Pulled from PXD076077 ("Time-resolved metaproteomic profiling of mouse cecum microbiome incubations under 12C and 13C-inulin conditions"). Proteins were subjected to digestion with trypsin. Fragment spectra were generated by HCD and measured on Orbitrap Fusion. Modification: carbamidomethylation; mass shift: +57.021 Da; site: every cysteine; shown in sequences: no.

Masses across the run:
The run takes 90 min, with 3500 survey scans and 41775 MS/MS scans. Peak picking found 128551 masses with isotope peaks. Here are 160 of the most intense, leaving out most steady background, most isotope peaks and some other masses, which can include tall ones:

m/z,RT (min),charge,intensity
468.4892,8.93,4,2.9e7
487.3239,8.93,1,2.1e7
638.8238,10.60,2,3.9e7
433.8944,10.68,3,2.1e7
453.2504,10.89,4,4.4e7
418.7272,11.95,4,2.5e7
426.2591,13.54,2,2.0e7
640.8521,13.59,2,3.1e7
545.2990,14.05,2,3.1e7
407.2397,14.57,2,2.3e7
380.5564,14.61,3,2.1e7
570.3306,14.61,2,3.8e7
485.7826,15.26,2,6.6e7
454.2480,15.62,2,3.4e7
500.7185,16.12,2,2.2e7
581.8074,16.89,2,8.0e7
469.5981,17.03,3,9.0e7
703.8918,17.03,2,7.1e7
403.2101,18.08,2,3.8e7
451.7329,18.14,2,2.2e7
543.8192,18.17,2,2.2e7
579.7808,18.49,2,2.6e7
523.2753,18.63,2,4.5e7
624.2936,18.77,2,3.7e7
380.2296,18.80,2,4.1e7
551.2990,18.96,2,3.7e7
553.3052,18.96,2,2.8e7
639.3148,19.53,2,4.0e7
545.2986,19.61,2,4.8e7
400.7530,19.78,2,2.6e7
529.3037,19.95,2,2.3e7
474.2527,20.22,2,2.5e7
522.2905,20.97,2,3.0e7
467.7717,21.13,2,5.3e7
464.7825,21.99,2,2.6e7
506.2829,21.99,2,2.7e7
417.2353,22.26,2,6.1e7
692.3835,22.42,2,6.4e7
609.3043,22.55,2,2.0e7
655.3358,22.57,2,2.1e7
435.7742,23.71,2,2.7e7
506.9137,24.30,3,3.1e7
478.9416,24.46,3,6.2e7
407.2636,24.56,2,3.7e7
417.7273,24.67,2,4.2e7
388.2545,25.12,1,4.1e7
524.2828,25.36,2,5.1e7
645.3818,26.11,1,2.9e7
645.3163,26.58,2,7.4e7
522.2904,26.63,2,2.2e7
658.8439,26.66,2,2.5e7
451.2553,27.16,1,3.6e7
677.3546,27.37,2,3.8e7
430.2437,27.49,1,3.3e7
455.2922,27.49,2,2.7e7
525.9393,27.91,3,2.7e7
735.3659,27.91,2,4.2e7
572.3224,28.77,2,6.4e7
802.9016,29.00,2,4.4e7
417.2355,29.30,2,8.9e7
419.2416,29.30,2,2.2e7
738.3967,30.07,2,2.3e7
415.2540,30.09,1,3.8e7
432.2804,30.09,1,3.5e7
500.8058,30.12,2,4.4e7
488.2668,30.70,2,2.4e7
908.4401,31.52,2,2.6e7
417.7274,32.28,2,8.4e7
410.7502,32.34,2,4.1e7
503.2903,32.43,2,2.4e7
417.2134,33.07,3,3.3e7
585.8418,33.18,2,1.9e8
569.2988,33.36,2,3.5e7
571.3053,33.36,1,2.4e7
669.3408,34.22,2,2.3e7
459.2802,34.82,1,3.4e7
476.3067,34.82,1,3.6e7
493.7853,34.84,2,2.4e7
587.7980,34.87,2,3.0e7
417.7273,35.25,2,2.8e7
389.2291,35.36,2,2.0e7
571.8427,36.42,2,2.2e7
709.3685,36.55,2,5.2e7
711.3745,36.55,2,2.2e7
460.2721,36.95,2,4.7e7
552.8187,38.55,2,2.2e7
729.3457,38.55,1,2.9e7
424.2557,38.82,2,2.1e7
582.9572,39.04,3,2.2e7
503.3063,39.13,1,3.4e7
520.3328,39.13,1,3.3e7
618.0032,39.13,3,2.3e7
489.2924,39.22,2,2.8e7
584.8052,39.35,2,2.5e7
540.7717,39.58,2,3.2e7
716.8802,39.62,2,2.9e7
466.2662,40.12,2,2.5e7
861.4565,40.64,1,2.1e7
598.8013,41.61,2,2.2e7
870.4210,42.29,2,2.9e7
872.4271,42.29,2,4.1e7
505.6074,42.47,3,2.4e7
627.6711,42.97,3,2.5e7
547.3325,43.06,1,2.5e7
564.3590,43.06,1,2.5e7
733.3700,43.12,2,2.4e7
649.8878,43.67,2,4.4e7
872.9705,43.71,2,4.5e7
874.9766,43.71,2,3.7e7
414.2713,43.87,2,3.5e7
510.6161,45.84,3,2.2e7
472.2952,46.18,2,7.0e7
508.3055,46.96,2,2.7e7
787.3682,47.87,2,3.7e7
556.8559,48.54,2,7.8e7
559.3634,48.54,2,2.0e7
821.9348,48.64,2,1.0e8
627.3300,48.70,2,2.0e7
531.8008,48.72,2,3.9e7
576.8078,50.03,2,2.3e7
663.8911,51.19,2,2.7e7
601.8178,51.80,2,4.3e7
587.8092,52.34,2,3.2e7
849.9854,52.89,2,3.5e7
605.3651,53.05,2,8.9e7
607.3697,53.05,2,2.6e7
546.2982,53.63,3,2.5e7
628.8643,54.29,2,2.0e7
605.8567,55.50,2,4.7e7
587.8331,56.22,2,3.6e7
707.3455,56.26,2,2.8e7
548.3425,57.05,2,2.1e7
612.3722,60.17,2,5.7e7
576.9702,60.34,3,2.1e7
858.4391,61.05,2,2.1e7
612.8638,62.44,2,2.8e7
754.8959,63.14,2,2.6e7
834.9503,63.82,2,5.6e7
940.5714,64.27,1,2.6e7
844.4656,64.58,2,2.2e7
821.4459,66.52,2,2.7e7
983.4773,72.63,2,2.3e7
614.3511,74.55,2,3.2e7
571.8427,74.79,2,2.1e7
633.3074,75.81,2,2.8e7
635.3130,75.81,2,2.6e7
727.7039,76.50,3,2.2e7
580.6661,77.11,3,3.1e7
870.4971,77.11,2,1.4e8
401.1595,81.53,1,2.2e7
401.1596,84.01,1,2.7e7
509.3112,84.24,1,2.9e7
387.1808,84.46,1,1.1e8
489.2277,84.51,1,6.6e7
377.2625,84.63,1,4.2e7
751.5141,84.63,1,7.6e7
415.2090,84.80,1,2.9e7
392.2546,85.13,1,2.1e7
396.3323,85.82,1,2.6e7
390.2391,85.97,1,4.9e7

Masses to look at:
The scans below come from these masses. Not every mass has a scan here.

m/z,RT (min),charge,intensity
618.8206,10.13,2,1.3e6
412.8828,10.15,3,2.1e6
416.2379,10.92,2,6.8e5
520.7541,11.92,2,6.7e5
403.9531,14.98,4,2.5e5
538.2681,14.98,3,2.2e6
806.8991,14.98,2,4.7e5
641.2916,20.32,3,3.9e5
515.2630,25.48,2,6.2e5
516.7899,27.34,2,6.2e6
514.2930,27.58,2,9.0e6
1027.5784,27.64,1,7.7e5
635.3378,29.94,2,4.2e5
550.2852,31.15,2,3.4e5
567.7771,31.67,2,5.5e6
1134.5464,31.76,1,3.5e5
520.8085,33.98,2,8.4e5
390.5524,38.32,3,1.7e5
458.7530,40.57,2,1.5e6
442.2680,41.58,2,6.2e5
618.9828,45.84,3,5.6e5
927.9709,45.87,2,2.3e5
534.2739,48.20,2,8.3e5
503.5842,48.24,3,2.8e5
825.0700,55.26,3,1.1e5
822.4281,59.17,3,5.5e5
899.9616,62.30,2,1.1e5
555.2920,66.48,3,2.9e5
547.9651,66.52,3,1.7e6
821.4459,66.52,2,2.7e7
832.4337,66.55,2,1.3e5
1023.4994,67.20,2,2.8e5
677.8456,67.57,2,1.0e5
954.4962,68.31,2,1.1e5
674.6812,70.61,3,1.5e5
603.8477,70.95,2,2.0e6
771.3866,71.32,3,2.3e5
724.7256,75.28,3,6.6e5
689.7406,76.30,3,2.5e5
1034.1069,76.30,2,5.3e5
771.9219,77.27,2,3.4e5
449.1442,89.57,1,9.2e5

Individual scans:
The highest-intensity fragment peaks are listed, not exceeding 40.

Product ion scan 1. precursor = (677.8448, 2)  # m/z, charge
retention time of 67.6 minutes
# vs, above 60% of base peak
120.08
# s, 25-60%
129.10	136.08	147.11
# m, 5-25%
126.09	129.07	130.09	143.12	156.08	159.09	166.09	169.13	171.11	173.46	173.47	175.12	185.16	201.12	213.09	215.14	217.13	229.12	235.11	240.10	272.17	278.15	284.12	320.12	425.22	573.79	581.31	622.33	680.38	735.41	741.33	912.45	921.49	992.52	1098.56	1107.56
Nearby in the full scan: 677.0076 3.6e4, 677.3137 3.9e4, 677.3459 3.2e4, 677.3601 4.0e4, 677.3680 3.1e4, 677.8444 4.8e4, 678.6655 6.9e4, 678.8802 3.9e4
Peptide matches: {"QQGFDVVGVFMK": "99%"}
Peak identities: 120.08 [imm F] | 147.11 [y1+] | 129.10 [y1-H2O+] | 130.09 [y1-NH3+] | 425.22 [y3+] | 240.10 [b2-NH3+] | 680.38 [y6+] | 581.31 [y5+] | 320.12 [GFD internal] | 912.45 [b9-H2O+] | 1098.56 [y10+] | 278.15 [y2+]

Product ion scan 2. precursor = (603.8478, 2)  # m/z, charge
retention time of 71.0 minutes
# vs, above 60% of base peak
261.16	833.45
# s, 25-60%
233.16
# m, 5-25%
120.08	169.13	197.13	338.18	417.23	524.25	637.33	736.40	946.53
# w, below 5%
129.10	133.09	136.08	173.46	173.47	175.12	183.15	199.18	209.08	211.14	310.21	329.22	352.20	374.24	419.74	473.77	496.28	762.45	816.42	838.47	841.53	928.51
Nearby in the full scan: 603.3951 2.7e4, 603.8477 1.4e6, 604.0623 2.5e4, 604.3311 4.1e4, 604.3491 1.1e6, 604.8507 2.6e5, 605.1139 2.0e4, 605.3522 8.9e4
Peptide matches: {"FLIPVIGEYR": "99%"}
Peak identities: 833.45 [y7+] | 261.16 [b2+] | 233.16 [a2+] | 417.23 [y7++] | 637.33 [y5+] | 120.08 [imm F] | 169.13 [PV-CO internal] | 197.13 [PV internal] | 946.53 [y8+] | 524.25 [y4+] | 736.40 [y6+] | 338.18 [y2+] | 473.77 [y8++] | 310.21 [IPV internal] | 136.08 [imm Y] | 374.24 [b3+] | 175.12 [y1+] | 816.42 [y7-NH3+] | 183.15 [IP-CO internal] | 211.14 [IP internal] | 496.28 [PVIGE internal]

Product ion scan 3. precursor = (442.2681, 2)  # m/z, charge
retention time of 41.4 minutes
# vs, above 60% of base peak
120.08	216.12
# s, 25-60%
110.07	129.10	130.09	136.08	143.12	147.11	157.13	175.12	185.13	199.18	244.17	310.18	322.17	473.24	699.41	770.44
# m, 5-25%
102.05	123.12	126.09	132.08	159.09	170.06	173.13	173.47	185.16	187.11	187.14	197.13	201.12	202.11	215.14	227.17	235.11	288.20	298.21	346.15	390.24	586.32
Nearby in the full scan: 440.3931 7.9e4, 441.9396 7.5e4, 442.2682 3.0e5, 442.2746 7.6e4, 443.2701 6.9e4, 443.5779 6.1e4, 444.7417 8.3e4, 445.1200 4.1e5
Peptide matches: {"IALLYYK": "90%"}
Peak identities: 157.13 [a2+] | 136.08 [imm Y] | 129.10 [y1-H2O+] | 147.11 [y1+] | 770.44 [y6+] | 310.18 [y2+] | 185.13 [b2+] | 699.41 [y5+] | 473.24 [y3+] | 130.09 [y1-NH3+] | 586.32 [y4+] | 298.21 [b3+] | 390.24 [LLY internal]

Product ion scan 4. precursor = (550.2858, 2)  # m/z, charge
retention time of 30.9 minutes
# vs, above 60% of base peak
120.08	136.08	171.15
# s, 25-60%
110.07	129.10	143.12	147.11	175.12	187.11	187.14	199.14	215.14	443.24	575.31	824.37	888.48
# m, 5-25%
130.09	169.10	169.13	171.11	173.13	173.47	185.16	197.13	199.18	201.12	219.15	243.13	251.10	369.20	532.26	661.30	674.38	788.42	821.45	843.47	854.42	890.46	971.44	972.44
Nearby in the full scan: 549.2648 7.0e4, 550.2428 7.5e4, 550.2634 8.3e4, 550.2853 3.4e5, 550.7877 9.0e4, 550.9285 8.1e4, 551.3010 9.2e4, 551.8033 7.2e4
Peptide matches: {"DVPGVGDEALK": "85%", "anything else": "15%"}
Peak identities: 129.10 [y1-H2O+] | 443.24 [y9++] | 147.11 [y1+] | 187.11 [a2+] | 575.31 [y5+] | 130.09 [y1-NH3+] | 788.42 [y8+]

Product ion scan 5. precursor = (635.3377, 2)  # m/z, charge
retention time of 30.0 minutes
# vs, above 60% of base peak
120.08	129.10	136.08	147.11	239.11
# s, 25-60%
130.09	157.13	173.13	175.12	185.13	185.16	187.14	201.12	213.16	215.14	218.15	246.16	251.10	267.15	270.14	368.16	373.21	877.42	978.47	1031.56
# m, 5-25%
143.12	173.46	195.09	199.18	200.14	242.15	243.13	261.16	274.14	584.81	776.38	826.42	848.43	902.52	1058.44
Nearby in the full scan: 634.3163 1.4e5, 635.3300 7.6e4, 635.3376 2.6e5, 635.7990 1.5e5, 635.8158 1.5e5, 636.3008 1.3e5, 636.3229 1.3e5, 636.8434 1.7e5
Peptide matches: {"THELTLDEIAK": "99%"}
Peak identities: 239.11 [b2+] | 129.10 [y1-H2O+] | 147.11 [y1+] | 1031.56 [y9+] | 368.16 [b3+] | 201.12 [y2-NH3+] | 130.09 [y1-NH3+] | 218.15 [y2+] | 902.52 [y8+] | 200.14 [y2-H2O+] | 584.81 [y10++]

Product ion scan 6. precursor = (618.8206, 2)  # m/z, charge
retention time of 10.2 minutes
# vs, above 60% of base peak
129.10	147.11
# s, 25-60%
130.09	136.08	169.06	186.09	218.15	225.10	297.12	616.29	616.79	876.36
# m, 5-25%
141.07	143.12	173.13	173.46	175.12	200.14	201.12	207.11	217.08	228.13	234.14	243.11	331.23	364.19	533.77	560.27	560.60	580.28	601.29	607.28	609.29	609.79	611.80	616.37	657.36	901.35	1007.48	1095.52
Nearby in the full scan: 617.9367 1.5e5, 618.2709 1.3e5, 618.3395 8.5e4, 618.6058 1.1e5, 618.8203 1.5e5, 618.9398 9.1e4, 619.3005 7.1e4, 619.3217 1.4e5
Peptide matches: {"GLGAGSHPEVGQK": "90%"}
Peak identities: 129.10 [y1-H2O+] | 147.11 [y1+] | 130.09 [y1-NH3+] | 186.09 [GAG internal] | 143.12 [a2+] | 657.36 [y6+] | 533.77 [y11++] | 228.13 [b3+] | 200.14 [a3+] | 580.28 [b7+]

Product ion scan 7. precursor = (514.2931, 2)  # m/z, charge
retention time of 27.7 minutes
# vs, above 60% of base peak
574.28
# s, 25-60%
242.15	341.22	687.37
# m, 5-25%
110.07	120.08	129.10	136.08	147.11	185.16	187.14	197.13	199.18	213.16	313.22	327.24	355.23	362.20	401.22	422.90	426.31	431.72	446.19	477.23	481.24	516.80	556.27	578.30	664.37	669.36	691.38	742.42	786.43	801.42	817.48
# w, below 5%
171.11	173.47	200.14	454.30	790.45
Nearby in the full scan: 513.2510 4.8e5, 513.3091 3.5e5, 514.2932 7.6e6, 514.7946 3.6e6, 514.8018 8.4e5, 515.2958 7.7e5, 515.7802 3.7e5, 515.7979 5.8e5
Peptide matches: {"GALVLPN[Deamidated]GTGK": "99%"}
Peak identities: 574.28 [y6+] | 242.15 [b3+] | 687.37 [y7+] | 341.22 [b4+] | 477.23 [y5+] | 185.16 [LV-CO internal] | 786.43 [y8+] | 213.16 [LV internal] | 313.22 [a4+] | 362.20 [y4+] | 556.27 [y6-H2O+] | 147.11 [y1+] | 129.10 [y1-H2O+] | 426.31 [a5+] | 669.36 [y7-H2O+] | 454.30 [b5+]

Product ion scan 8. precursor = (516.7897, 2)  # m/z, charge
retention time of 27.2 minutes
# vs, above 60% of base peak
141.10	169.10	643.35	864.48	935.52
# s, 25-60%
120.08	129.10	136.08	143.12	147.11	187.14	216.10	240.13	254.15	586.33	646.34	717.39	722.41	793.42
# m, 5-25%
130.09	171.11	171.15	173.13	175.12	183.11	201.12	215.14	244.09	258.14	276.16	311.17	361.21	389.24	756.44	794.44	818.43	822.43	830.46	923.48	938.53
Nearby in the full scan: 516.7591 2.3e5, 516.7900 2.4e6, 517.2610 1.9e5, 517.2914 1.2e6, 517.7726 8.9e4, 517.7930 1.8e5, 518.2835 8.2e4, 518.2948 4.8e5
Peptide matches: {"PAAAGYLLEK": "99%"}
Peak identities: 864.48 [y8+] | 141.10 [a2+] | 169.10 [b2+] | 935.52 [y9+] | 240.13 [b3+] | 136.08 [imm Y] | 147.11 [y1+] | 722.41 [y6+] | 129.10 [y1-H2O+] | 389.24 [y3+] | 311.17 [b4+] | 130.09 [y1-NH3+] | 276.16 [y2+] | 258.14 [y2-H2O+]

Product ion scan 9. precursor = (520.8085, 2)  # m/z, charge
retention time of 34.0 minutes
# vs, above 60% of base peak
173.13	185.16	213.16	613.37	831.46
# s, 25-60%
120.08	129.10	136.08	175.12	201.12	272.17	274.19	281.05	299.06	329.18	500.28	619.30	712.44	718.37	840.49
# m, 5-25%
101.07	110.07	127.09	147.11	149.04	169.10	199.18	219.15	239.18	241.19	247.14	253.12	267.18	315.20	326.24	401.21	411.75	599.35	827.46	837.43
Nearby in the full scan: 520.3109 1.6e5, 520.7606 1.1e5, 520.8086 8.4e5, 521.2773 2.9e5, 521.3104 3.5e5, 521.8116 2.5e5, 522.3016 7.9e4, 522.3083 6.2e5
Peptide matches: {"SLQVLVEPR": "99%"}
Peak identities: 173.13 [a2+] | 613.37 [y5+] | 272.17 [y2+] | 712.44 [y6+] | 201.12 [b2+] | 500.28 [y4+] | 840.49 [y7+] | 175.12 [y1+] | 329.18 [b3+] | 411.75 [y7-H2O++] | 101.07 [imm Q] | 401.21 [y3+]

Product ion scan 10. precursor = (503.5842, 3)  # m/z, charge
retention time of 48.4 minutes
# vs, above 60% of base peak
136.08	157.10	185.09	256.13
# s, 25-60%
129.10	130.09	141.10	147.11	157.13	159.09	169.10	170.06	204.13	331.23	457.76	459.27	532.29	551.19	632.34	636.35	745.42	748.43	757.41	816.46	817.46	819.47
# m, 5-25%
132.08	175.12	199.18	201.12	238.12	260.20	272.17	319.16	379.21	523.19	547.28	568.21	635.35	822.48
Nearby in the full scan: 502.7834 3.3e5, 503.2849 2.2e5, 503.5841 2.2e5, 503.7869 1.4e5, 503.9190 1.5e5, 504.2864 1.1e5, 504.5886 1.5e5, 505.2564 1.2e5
Peptide matches: {"WEDHIAPDLLDGK": "90%"}
Peak identities: 159.09 [imm W] | 147.11 [y1+] | 129.10 [y1-H2O+] | 204.13 [y2+] | 757.41 [y7+] | 130.09 [y1-NH3+] | 568.21 [b4+] | 379.21 [y7++] | 319.16 [y3+]

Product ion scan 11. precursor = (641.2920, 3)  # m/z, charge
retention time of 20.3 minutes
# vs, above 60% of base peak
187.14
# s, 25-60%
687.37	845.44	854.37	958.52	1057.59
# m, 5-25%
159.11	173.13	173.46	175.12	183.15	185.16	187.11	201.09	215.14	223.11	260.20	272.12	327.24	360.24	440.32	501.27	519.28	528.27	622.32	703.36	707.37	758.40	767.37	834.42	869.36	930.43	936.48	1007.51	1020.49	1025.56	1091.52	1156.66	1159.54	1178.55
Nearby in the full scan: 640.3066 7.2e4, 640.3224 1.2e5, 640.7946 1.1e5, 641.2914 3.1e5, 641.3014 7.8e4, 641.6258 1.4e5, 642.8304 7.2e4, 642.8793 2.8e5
Peptide matches: {"TISTEACTQYYEDGRK": "90%"}
Peak identities: 187.14 [a2+] | 854.37 [y14++] | 215.14 [b2+] | 930.43 [y7+] | 767.37 [y6+] | 1159.54 [y9+] | 360.24 [y3+]

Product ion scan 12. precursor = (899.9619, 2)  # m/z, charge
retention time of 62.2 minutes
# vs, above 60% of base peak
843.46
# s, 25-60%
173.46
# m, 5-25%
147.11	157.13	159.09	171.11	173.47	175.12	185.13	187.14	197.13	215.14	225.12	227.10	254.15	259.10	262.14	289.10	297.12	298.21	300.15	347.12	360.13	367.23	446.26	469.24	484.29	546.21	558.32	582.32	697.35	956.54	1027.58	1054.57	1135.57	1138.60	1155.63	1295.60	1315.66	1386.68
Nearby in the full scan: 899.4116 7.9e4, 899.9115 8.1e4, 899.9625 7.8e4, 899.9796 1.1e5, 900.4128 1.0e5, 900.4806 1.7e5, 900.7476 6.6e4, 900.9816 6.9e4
Peptide matches: {"ELGIATCPVNWPIGSGK": "90%"}
Peak identities: 159.09 [imm W] | 558.32 [y6+] | 215.14 [a2+] | 1054.57 [y10+] | 147.11 [y1+] | 1386.68 [y13+] | 300.15 [b3+] | 225.12 [b2-H2O+]

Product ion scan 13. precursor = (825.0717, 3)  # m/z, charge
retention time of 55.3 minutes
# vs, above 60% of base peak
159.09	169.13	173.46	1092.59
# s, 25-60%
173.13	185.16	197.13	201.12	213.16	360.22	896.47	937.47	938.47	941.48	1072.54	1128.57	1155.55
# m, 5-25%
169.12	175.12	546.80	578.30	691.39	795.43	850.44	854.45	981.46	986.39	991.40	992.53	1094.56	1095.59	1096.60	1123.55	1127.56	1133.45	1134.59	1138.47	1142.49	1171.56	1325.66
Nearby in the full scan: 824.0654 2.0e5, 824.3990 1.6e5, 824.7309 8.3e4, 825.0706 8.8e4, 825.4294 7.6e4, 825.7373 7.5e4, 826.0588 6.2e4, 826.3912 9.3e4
Peptide matches: {"ASAQLLDKDSFNNFDNLQFQR isolated at M+2": "60%", "RNGLPNPTHFTDDGISGTRFDR": "10%", "anything else": "30%"}
Peak identities under the best match: 691.39 [y5+] | 175.12 [y1+] | 578.30 [y4+]

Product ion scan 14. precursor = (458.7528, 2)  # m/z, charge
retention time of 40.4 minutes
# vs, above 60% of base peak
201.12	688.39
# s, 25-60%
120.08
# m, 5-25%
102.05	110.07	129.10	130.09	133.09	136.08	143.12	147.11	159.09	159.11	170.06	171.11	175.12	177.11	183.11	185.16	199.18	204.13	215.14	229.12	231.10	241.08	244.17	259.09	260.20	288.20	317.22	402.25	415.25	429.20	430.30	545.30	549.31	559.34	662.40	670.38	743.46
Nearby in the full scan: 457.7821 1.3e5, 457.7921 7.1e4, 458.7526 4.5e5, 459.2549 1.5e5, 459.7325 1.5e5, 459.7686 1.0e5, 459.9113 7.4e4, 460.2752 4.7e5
Peptide matches: {"DLEELGLK": "95%"}
Peak identities: 201.12 [a2+] | 688.39 [y6+] | 147.11 [y1+] | 317.22 [y3+] | 129.10 [y1-H2O+] | 559.34 [y5+] | 143.12 [LG-CO internal] | 430.30 [y4+] | 260.20 [y2+] | 130.09 [y1-NH3+] | 670.38 [y6-H2O+] | 229.12 [b2+] | 102.05 [imm E] | 241.08 [EE-H2O internal] | 429.20 [EELG internal] | 171.11 [LG internal] | 259.09 [EE internal] | 231.10 [EE-CO internal]

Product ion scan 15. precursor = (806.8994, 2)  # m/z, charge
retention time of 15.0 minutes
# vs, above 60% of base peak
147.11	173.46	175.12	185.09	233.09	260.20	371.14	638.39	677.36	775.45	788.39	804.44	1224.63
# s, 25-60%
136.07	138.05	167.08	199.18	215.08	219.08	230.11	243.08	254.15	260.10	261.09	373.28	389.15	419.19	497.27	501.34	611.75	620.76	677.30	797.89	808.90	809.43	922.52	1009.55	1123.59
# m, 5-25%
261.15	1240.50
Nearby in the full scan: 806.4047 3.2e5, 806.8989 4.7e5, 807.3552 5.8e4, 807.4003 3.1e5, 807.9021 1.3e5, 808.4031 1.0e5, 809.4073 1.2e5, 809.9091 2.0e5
Peptide matches: {"EMQTNSFHHQLIK": "99%"}
Peak identities: 147.11 [y1+] | 638.39 [y5+] | 233.09 [a2+] | 260.20 [y2+] | 371.14 [b3-H2O+] | 1224.63 [y10+] | 775.45 [y6+] | 1123.59 [y9+] | 1009.55 [y8+] | 243.08 [b2-H2O+] | 797.89 [prec-H2O++] | 611.75 [b10-H2O++] | 501.34 [y4+] | 373.28 [y3+] | 260.10 [MQ internal] | 620.76 [b10++] | 677.30 [b11++] | 261.09 [b2+] | 389.15 [b3+] | 230.11 [QT internal] | 922.52 [y7+] | 1240.50 [b10+]

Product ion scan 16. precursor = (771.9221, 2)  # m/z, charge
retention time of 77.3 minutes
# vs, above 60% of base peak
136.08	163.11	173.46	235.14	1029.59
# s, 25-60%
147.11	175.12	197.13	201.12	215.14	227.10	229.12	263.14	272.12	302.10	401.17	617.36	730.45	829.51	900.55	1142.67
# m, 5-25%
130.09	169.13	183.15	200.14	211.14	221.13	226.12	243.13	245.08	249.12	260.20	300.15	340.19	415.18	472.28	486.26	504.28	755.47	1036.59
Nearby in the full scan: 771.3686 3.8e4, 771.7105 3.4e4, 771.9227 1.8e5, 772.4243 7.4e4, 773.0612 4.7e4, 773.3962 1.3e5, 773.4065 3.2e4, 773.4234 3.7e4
Peptide matches: {"VGDEIEAVILTLDR": "99%"}
Peak identities: 1029.59 [y9+] | 900.55 [y8+] | 175.12 [y1+] | 730.45 [y6+] | 829.51 [y7+] | 401.17 [b4+] | 272.12 [b3+] | 1142.67 [y10+] | 617.36 [y5+] | 302.10 [GDE internal] | 300.15 [EAV internal] | 504.28 [y4+] | 415.18 [GDEI internal]

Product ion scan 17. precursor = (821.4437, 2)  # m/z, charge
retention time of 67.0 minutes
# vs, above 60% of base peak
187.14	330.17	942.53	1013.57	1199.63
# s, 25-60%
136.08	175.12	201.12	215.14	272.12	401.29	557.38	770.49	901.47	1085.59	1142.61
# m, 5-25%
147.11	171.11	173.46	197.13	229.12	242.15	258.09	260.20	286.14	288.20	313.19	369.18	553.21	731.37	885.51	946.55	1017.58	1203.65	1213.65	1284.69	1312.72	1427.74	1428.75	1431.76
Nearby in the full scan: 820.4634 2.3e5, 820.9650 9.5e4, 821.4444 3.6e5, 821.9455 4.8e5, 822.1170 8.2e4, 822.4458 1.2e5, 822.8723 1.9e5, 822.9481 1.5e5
Peptide matches: {"TLDLGEAGDNVGVLLR": "99%"}
Peak identities: 330.17 [b3+] | 1199.63 [y12+] | 187.14 [a2+] | 942.53 [y9+] | 1013.57 [y10+] | 215.14 [b2+] | 201.12 [LD-CO internal] | 557.38 [y5+] | 1142.61 [y11+] | 401.29 [y3+] | 770.49 [y7+] | 175.12 [y1+] | 1428.75 [y14+ iso1] | 1312.72 [y13+] | 1427.74 [y14+] | 197.13 [b2-H2O+] | 229.12 [LD internal] | 885.51 [y8+] | 288.20 [y2+] | 171.11 [LG internal] | 286.14 [DLG internal]

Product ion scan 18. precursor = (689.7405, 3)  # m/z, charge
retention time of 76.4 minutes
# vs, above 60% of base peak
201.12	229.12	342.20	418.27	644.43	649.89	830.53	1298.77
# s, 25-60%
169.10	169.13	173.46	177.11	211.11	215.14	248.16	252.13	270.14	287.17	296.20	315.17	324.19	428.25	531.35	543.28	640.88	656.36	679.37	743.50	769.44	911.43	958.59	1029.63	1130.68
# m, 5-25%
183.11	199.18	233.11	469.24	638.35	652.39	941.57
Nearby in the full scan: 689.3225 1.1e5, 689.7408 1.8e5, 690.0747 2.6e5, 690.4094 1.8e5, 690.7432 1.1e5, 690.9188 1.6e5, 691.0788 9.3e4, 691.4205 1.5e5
Peptide matches: {"EVIISGGIPATAQSVILGITK": "99%"}
Peak identities: 201.12 [a2+] | 229.12 [b2+] | 830.53 [y8+] | 342.20 [b3+] | 649.89 [y13++] | 1298.77 [y13+] | 644.43 [y6+] | 418.27 [y4+] | 958.59 [y9+] | 656.36 [b7+] | 640.88 [y13-H2O++] | 248.16 [y2+] | 531.35 [y5+] | 315.17 [QSV internal] | 252.13 [PAT-H2O internal] | 769.44 [b8+] | 743.50 [y7+] | 1029.63 [y10+] | 270.14 [PAT internal] | 1130.68 [y11+] | 428.25 [QSVI internal] | 169.10 [PA internal] | 211.11 [b2-H2O+] | 324.19 [b3-H2O+] | 215.14 [IT internal] | 469.24 [PATAQ internal] | 638.35 [b7-H2O+] | 941.57 [y9-NH3+]

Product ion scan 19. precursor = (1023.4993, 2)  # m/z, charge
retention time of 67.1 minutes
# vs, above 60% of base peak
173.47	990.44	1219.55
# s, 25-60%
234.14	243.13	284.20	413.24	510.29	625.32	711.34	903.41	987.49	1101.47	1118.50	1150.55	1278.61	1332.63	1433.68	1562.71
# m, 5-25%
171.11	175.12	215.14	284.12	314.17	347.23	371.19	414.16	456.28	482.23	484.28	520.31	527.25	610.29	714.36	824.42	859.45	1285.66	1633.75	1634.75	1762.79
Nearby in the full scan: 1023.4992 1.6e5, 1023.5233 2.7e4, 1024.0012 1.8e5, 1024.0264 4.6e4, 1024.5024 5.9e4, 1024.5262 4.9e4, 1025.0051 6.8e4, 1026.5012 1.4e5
Peptide matches: {"AGLPSDNLQYYLTQGYSR": "90%"}
Peak identities: 1150.55 [y9+] | 1278.61 [y10+] | 987.49 [y8+] | 711.34 [y6+] | 610.29 [y5+] | 482.23 [y4+] | 175.12 [y1+] | 824.42 [y7+]

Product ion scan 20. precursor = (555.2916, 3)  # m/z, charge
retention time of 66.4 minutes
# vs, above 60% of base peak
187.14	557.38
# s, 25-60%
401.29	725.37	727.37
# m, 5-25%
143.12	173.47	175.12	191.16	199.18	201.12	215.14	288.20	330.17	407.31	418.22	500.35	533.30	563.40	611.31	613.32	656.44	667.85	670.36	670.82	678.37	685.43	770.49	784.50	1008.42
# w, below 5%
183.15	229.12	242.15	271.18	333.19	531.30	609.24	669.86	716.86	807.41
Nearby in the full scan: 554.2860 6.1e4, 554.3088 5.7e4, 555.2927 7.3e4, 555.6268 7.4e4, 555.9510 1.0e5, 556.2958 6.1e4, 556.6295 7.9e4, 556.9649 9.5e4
Against scan 17, the neutral mass is about 21.98 Da heavier. The peaks in common include that scan's b2+, b3+, y1+, y2+, y3+, y5+ and y7+.
Peptide matches: {"TLDLGEAGDNVGVLLR with a sodium ion in place of a proton (+21.982 Da) (unlocalised)": "90%"}
Peak identities: 187.14 [a2+] | 557.38 [y5+] | 725.37 [y14++] | 401.29 [y3+] | 175.12 [y1+] | 215.14 [b2+] | 667.85 [y13++] | 330.17 [b3+] | 611.31 [y12++] | 288.20 [y2+] | 500.35 [y4+] | 201.12 [LD-CO internal] | 656.44 [y6+] | 1008.42 [b10+] | 770.49 [y7+] | 716.86 [y14-NH3++] | 229.12 [LD internal] | 271.18 [y2-NH3+]

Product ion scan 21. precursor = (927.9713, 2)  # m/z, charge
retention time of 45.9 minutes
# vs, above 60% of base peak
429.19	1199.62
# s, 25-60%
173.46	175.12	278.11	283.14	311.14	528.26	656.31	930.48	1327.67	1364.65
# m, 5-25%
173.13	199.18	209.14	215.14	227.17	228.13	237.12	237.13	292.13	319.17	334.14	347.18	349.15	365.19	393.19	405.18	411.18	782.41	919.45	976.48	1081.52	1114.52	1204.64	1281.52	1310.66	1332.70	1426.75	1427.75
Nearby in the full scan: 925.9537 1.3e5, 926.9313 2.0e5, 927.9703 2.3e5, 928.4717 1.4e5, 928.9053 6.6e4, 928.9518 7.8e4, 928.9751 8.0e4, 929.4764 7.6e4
Peptide matches: {"YQHVQPEVAELIESGR": "90%"}
Peak identities: 1199.62 [y11+] | 429.19 [b3+] | 1327.67 [y12+] | 656.31 [b5+] | 528.26 [b4+] | 175.12 [y1+] | 237.13 [HV internal] | 199.18 [LI-CO internal] | 365.19 [QHV internal] | 1310.66 [y12-NH3+] | 1427.75 [y13+ iso1] | 1426.75 [y13+] | 782.41 [y14++] | 209.14 [HV-CO internal] | 228.13 [VQ internal] | 227.17 [LI internal] | 919.45 [prec-NH3++] | 319.17 [y3+] | 292.13 [b2+] | 411.18 [b3-H2O+]

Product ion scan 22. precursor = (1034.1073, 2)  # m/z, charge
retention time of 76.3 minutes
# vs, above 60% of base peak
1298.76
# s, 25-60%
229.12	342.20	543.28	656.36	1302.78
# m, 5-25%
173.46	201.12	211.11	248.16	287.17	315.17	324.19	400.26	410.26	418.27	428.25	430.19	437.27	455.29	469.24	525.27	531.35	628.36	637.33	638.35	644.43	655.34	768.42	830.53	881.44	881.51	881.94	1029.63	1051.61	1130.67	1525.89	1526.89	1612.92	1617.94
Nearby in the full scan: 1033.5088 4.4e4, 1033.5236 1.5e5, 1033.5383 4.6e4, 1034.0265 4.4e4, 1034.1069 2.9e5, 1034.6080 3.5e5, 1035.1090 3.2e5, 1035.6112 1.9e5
Same neutral mass as scan 18, at another charge and at about the same time. The peaks in common include scan 18's y2+, y4+, y5+, y6+, y8+, y10+, y11+ and y13+.
Peptide matches: {"EVIISGGIPATAQSVILGITK": "99%"}
Peak identities: 1298.76 [y13+] | 342.20 [b3+] | 229.12 [b2+] | 656.36 [b7+] | 201.12 [a2+] | 315.17 [QSV internal] | 428.25 [QSVI internal] | 1612.92 [y17+] | 324.19 [b3-H2O+] | 644.43 [y6+] | 638.35 [b7-H2O+] | 1526.89 [y16+ iso1] | 418.27 [y4+] | 455.29 [b4+] | 1525.89 [y16+] | 531.35 [y5+] | 211.11 [b2-H2O+] | 469.24 [PATAQ internal] | 400.26 [y4-H2O+] | 248.16 [y2+] | 830.53 [y8+] | 628.36 [a7+] | 437.27 [b4-H2O+] | 1029.63 [y10+] | 1130.67 [y11+]

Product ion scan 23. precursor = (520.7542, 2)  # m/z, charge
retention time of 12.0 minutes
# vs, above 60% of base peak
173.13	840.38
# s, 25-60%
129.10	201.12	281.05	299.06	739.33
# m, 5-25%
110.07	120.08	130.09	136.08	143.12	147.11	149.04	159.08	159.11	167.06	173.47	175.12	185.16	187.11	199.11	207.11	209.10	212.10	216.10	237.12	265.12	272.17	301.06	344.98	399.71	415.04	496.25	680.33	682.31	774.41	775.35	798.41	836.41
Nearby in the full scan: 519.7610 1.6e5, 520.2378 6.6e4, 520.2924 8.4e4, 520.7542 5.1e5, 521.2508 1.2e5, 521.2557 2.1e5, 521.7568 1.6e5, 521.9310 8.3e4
Peptide matches: {"SITGGEGTYR": "99%"}
Peak identities: 173.13 [a2+] | 840.38 [y8+] | 201.12 [b2+] | 739.33 [y7+] | 237.12 [TY-CO internal] | 136.08 [imm Y] | 175.12 [y1+] | 496.25 [y4+] | 682.31 [y6+] | 159.08 [TG internal] | 216.10 [TGG internal] | 265.12 [TY internal]

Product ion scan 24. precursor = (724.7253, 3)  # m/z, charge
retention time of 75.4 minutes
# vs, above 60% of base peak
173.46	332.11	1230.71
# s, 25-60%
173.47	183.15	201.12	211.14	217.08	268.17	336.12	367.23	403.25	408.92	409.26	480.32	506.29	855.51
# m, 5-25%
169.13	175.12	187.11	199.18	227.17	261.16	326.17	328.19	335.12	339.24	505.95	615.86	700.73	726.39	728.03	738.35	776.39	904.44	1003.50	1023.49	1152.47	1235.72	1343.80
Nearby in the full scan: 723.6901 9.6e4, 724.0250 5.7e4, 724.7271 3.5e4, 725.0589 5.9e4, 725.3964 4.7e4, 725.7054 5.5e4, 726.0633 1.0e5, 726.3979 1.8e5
Peptide matches: {"TDDMPIGVIPVDSLFSPIKK": "90%"}
Peak identities: 332.11 [b3+] | 1230.71 [y11+] | 367.23 [PIGV internal] | 855.51 [y16++] | 480.32 [PIGVI internal] | 217.08 [b2+] | 268.17 [PIG internal] | 615.86 [y11++] | 339.24 [PIK internal] | 1343.80 [y12+]

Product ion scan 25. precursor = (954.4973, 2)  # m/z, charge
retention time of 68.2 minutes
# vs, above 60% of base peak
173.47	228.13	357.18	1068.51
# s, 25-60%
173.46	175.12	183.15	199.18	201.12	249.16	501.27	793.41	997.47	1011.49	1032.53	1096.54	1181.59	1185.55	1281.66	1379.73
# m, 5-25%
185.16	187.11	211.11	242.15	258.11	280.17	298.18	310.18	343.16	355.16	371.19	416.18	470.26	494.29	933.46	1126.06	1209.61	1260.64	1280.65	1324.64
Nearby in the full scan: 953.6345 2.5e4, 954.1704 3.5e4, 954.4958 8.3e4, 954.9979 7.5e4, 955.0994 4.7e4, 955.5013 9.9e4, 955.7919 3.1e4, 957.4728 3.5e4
Peptide matches: {"VQELLDIVGM[Oxidation]PSDAIYK isolated at M+1": "99%"}
Peak identities: 357.18 [b3+] | 228.13 [b2+] | 793.41 [y7+] | 1096.54 [y10+] | 997.47 [y9+] | 1032.53 [y10-CH4SO+] | 1281.66 [b12-H2O+ iso1] | 470.26 [b4+] | 310.18 [y2+] | 1324.64 [y12+] | 1280.65 [b12-H2O+] | 371.19 [QEL internal] | 1260.64 [y12-CH4SO+] | 933.46 [y9-CH4SO+] | 1209.61 [y11+] | 211.11 [b2-NH3+] | 494.29 [y4+]

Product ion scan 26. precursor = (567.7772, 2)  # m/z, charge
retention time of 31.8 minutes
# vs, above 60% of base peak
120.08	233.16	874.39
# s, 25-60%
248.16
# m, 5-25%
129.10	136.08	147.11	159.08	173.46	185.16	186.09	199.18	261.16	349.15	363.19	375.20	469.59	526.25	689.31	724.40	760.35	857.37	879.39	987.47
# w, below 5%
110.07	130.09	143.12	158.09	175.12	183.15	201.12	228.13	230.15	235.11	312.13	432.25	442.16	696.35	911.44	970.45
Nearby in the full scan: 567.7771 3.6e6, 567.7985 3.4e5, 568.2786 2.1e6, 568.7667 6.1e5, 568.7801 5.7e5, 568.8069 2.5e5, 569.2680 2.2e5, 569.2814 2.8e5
Peptide matches: {"FLNAYYESK": "99%"}
Peak identities: 120.08 [imm F] | 233.16 [a2+] | 874.39 [y7+] | 261.16 [b2+] | 760.35 [y6+] | 136.08 [imm Y] | 689.31 [y5+] | 526.25 [y4+] | 363.19 [y3+] | 349.15 [NAY internal] | 987.47 [y8+] | 129.10 [y1-H2O+] | 147.11 [y1+] | 375.20 [b3+] | 857.37 [y7-NH3+] | 186.09 [NA internal] | 228.13 [LN internal] | 130.09 [y1-NH3+] | 235.11 [AY internal] | 158.09 [NA-CO internal]

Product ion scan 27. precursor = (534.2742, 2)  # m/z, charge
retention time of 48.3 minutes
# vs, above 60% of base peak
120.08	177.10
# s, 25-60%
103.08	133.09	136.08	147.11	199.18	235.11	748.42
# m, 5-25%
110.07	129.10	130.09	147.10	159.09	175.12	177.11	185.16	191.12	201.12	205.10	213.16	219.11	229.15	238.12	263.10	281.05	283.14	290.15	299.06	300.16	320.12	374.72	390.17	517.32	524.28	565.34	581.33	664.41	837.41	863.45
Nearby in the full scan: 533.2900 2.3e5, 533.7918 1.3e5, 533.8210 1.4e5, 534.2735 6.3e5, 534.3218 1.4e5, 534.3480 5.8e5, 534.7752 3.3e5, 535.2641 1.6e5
Peptide matches: unassigned

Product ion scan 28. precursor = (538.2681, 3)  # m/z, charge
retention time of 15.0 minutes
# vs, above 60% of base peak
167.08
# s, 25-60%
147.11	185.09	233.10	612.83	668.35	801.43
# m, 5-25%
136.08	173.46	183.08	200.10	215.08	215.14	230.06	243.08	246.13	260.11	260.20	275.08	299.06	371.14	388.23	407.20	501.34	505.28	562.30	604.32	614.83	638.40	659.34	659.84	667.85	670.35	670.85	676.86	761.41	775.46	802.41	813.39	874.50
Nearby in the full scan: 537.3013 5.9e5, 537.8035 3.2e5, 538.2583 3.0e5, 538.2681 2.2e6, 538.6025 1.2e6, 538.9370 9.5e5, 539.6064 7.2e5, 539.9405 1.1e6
Same neutral mass as scan 15, at another charge and at about the same time. Shared peaks include scan 15's y1+, y2+, y4+, y5+ and y6+.
Peptide matches: {"EMQTNSFHHQLIK": "99%"}
Peak identities: 668.35 [y11-NH3++] | 612.83 [y10++] | 147.11 [y1+] | 233.10 [a2+] | 638.40 [y5+] | 260.20 [y2+] | 243.08 [b2-H2O+] | 371.14 [b3-H2O+] | 562.30 [y9++] | 775.46 [y6+] | 505.28 [y8++] | 676.86 [y11++] | 667.85 [y11-H2O++] | 388.23 [y6++] | 501.34 [y4+] | 604.32 [y10-NH3++] | 260.11 [MQ internal]

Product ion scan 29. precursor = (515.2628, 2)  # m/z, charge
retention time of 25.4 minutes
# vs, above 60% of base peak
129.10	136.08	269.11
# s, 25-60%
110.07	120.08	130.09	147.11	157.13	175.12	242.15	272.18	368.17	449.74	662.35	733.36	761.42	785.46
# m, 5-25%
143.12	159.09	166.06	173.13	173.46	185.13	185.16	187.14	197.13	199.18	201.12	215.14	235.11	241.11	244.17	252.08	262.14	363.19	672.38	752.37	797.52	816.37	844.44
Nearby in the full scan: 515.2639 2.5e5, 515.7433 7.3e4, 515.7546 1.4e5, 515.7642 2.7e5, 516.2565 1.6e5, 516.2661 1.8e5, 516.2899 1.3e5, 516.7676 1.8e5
Peptide matches: {"MHVWLTDK": "99%"}
Peak identities: 269.11 [b2+] | 129.10 [y1-H2O+] | 761.42 [y6+] | 147.11 [y1+] | 368.17 [b3+] | 449.74 [y7++] | 110.07 [imm H] | 130.09 [y1-NH3+] | 662.35 [y5+] | 363.19 [y3+] | 241.11 [a2+] | 159.09 [imm W] | 262.14 [y2+]

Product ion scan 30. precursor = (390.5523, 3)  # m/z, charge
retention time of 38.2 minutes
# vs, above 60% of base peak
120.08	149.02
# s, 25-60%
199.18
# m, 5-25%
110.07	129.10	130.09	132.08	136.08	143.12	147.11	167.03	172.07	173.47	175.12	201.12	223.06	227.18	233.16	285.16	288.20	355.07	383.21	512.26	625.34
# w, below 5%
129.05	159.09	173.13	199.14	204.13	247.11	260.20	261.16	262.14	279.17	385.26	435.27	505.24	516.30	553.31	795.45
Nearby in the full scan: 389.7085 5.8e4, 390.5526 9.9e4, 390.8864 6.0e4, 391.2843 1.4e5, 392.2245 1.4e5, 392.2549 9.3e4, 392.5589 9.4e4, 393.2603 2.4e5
Peptide matches: {"FLNGILEHAR": "99%"}
Peak identities: 120.08 [imm F] | 233.16 [a2+] | 625.34 [y5+] | 175.12 [y1+] | 512.26 [y4+] | 383.21 [y3+] | 285.16 [LNG internal] | 110.07 [imm H] | 261.16 [b2+] | 795.45 [y7+]

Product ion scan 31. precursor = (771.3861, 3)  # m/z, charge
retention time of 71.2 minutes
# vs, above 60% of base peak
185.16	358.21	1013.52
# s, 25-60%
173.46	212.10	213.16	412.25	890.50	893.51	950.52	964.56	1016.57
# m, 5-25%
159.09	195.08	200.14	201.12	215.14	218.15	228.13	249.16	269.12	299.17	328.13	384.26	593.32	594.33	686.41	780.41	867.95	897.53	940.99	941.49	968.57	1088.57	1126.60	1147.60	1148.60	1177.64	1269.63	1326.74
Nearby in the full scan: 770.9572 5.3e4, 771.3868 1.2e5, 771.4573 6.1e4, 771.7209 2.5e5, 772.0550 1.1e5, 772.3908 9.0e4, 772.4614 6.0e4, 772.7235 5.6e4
Peptide matches: {"NPGYFDIQAENLGIWHVPNK": "90%"}
Peak identities: 358.21 [y3+] | 1013.52 [y17-H2O++] | 212.10 [b2+] | 950.52 [y8+] | 941.49 [y16++ iso1] | 159.09 [imm W] | 780.41 [y6+] | 195.08 [b2-NH3+] | 940.99 [y16++] | 594.33 [y5+] | 269.12 [b3+] | 1177.64 [y10+]

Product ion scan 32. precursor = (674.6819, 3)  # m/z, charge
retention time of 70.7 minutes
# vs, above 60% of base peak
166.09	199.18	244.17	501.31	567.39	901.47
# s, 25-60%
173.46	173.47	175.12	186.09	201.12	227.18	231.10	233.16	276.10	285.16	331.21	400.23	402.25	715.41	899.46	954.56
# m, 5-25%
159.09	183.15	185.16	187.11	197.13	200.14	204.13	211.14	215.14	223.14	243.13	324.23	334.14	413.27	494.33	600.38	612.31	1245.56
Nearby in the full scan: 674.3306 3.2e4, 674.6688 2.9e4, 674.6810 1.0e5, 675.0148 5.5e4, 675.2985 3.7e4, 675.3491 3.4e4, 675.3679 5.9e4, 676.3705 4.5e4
Peptide matches: {"LFGEFLTNAQGEDVVAGVR": "90%"}
Peak identities: 901.47 [y9+] | 501.31 [y5+] | 402.25 [y4+] | 233.16 [a2+] | 175.12 [y1+] | 715.41 [y7+] | 331.21 [y3+] | 600.38 [y6+] | 334.14 [FGE internal]

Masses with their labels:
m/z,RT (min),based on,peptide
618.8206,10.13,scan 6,GLGAGSHPEVGQK
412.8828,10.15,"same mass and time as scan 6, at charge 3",GLGAGSHPEVGQK
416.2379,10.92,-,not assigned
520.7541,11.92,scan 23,SITGGEGTYR
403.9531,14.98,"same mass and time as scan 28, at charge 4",EMQTNSFHHQLIK
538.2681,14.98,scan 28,EMQTNSFHHQLIK
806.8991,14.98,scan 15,EMQTNSFHHQLIK
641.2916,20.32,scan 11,TISTEACTQYYEDGRK
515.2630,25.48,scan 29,MHVWLTDK
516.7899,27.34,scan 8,PAAAGYLLEK
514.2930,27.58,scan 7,GALVLPN[Deamidated]GTGK
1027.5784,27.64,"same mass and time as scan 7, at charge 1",GALVLPN[Deamidated]GTGK
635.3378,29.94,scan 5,THELTLDEIAK
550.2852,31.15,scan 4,DVPGVGDEALK
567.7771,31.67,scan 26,FLNAYYESK
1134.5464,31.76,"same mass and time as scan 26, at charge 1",FLNAYYESK
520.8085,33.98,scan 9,SLQVLVEPR
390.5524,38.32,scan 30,FLNGILEHAR
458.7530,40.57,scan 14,DLEELGLK
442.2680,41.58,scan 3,IALLYYK
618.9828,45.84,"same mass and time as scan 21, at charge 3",YQHVQPEVAELIESGR
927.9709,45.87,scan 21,YQHVQPEVAELIESGR
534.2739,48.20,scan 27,not assigned
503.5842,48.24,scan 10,WEDHIAPDLLDGK
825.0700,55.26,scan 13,ASAQLLDKDSFNNFDNLQFQR isolated at M+2 (uncertain)
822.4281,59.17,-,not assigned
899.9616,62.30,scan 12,ELGIATCPVNWPIGSGK
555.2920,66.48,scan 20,TLDLGEAGDNVGVLLR with a sodium ion in place of a proton (+21.982 Da); the site is not settled
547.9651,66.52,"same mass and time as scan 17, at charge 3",TLDLGEAGDNVGVLLR
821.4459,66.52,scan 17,TLDLGEAGDNVGVLLR
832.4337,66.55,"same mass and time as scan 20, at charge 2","TLDLGEAGDNVGVLLR, carrying a sodium ion in place of a proton (+21.982 Da) at an undetermined site"
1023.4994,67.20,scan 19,AGLPSDNLQYYLTQGYSR
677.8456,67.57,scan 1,QQGFDVVGVFMK
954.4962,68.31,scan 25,VQELLDIVGM[Oxidation]PSDAIYK isolated at M+1
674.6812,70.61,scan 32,LFGEFLTNAQGEDVVAGVR
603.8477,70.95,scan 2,FLIPVIGEYR
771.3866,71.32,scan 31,NPGYFDIQAENLGIWHVPNK
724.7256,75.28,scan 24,TDDMPIGVIPVDSLFSPIKK
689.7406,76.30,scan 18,EVIISGGIPATAQSVILGITK
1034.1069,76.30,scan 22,EVIISGGIPATAQSVILGITK
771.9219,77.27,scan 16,VGDEIEAVILTLDR
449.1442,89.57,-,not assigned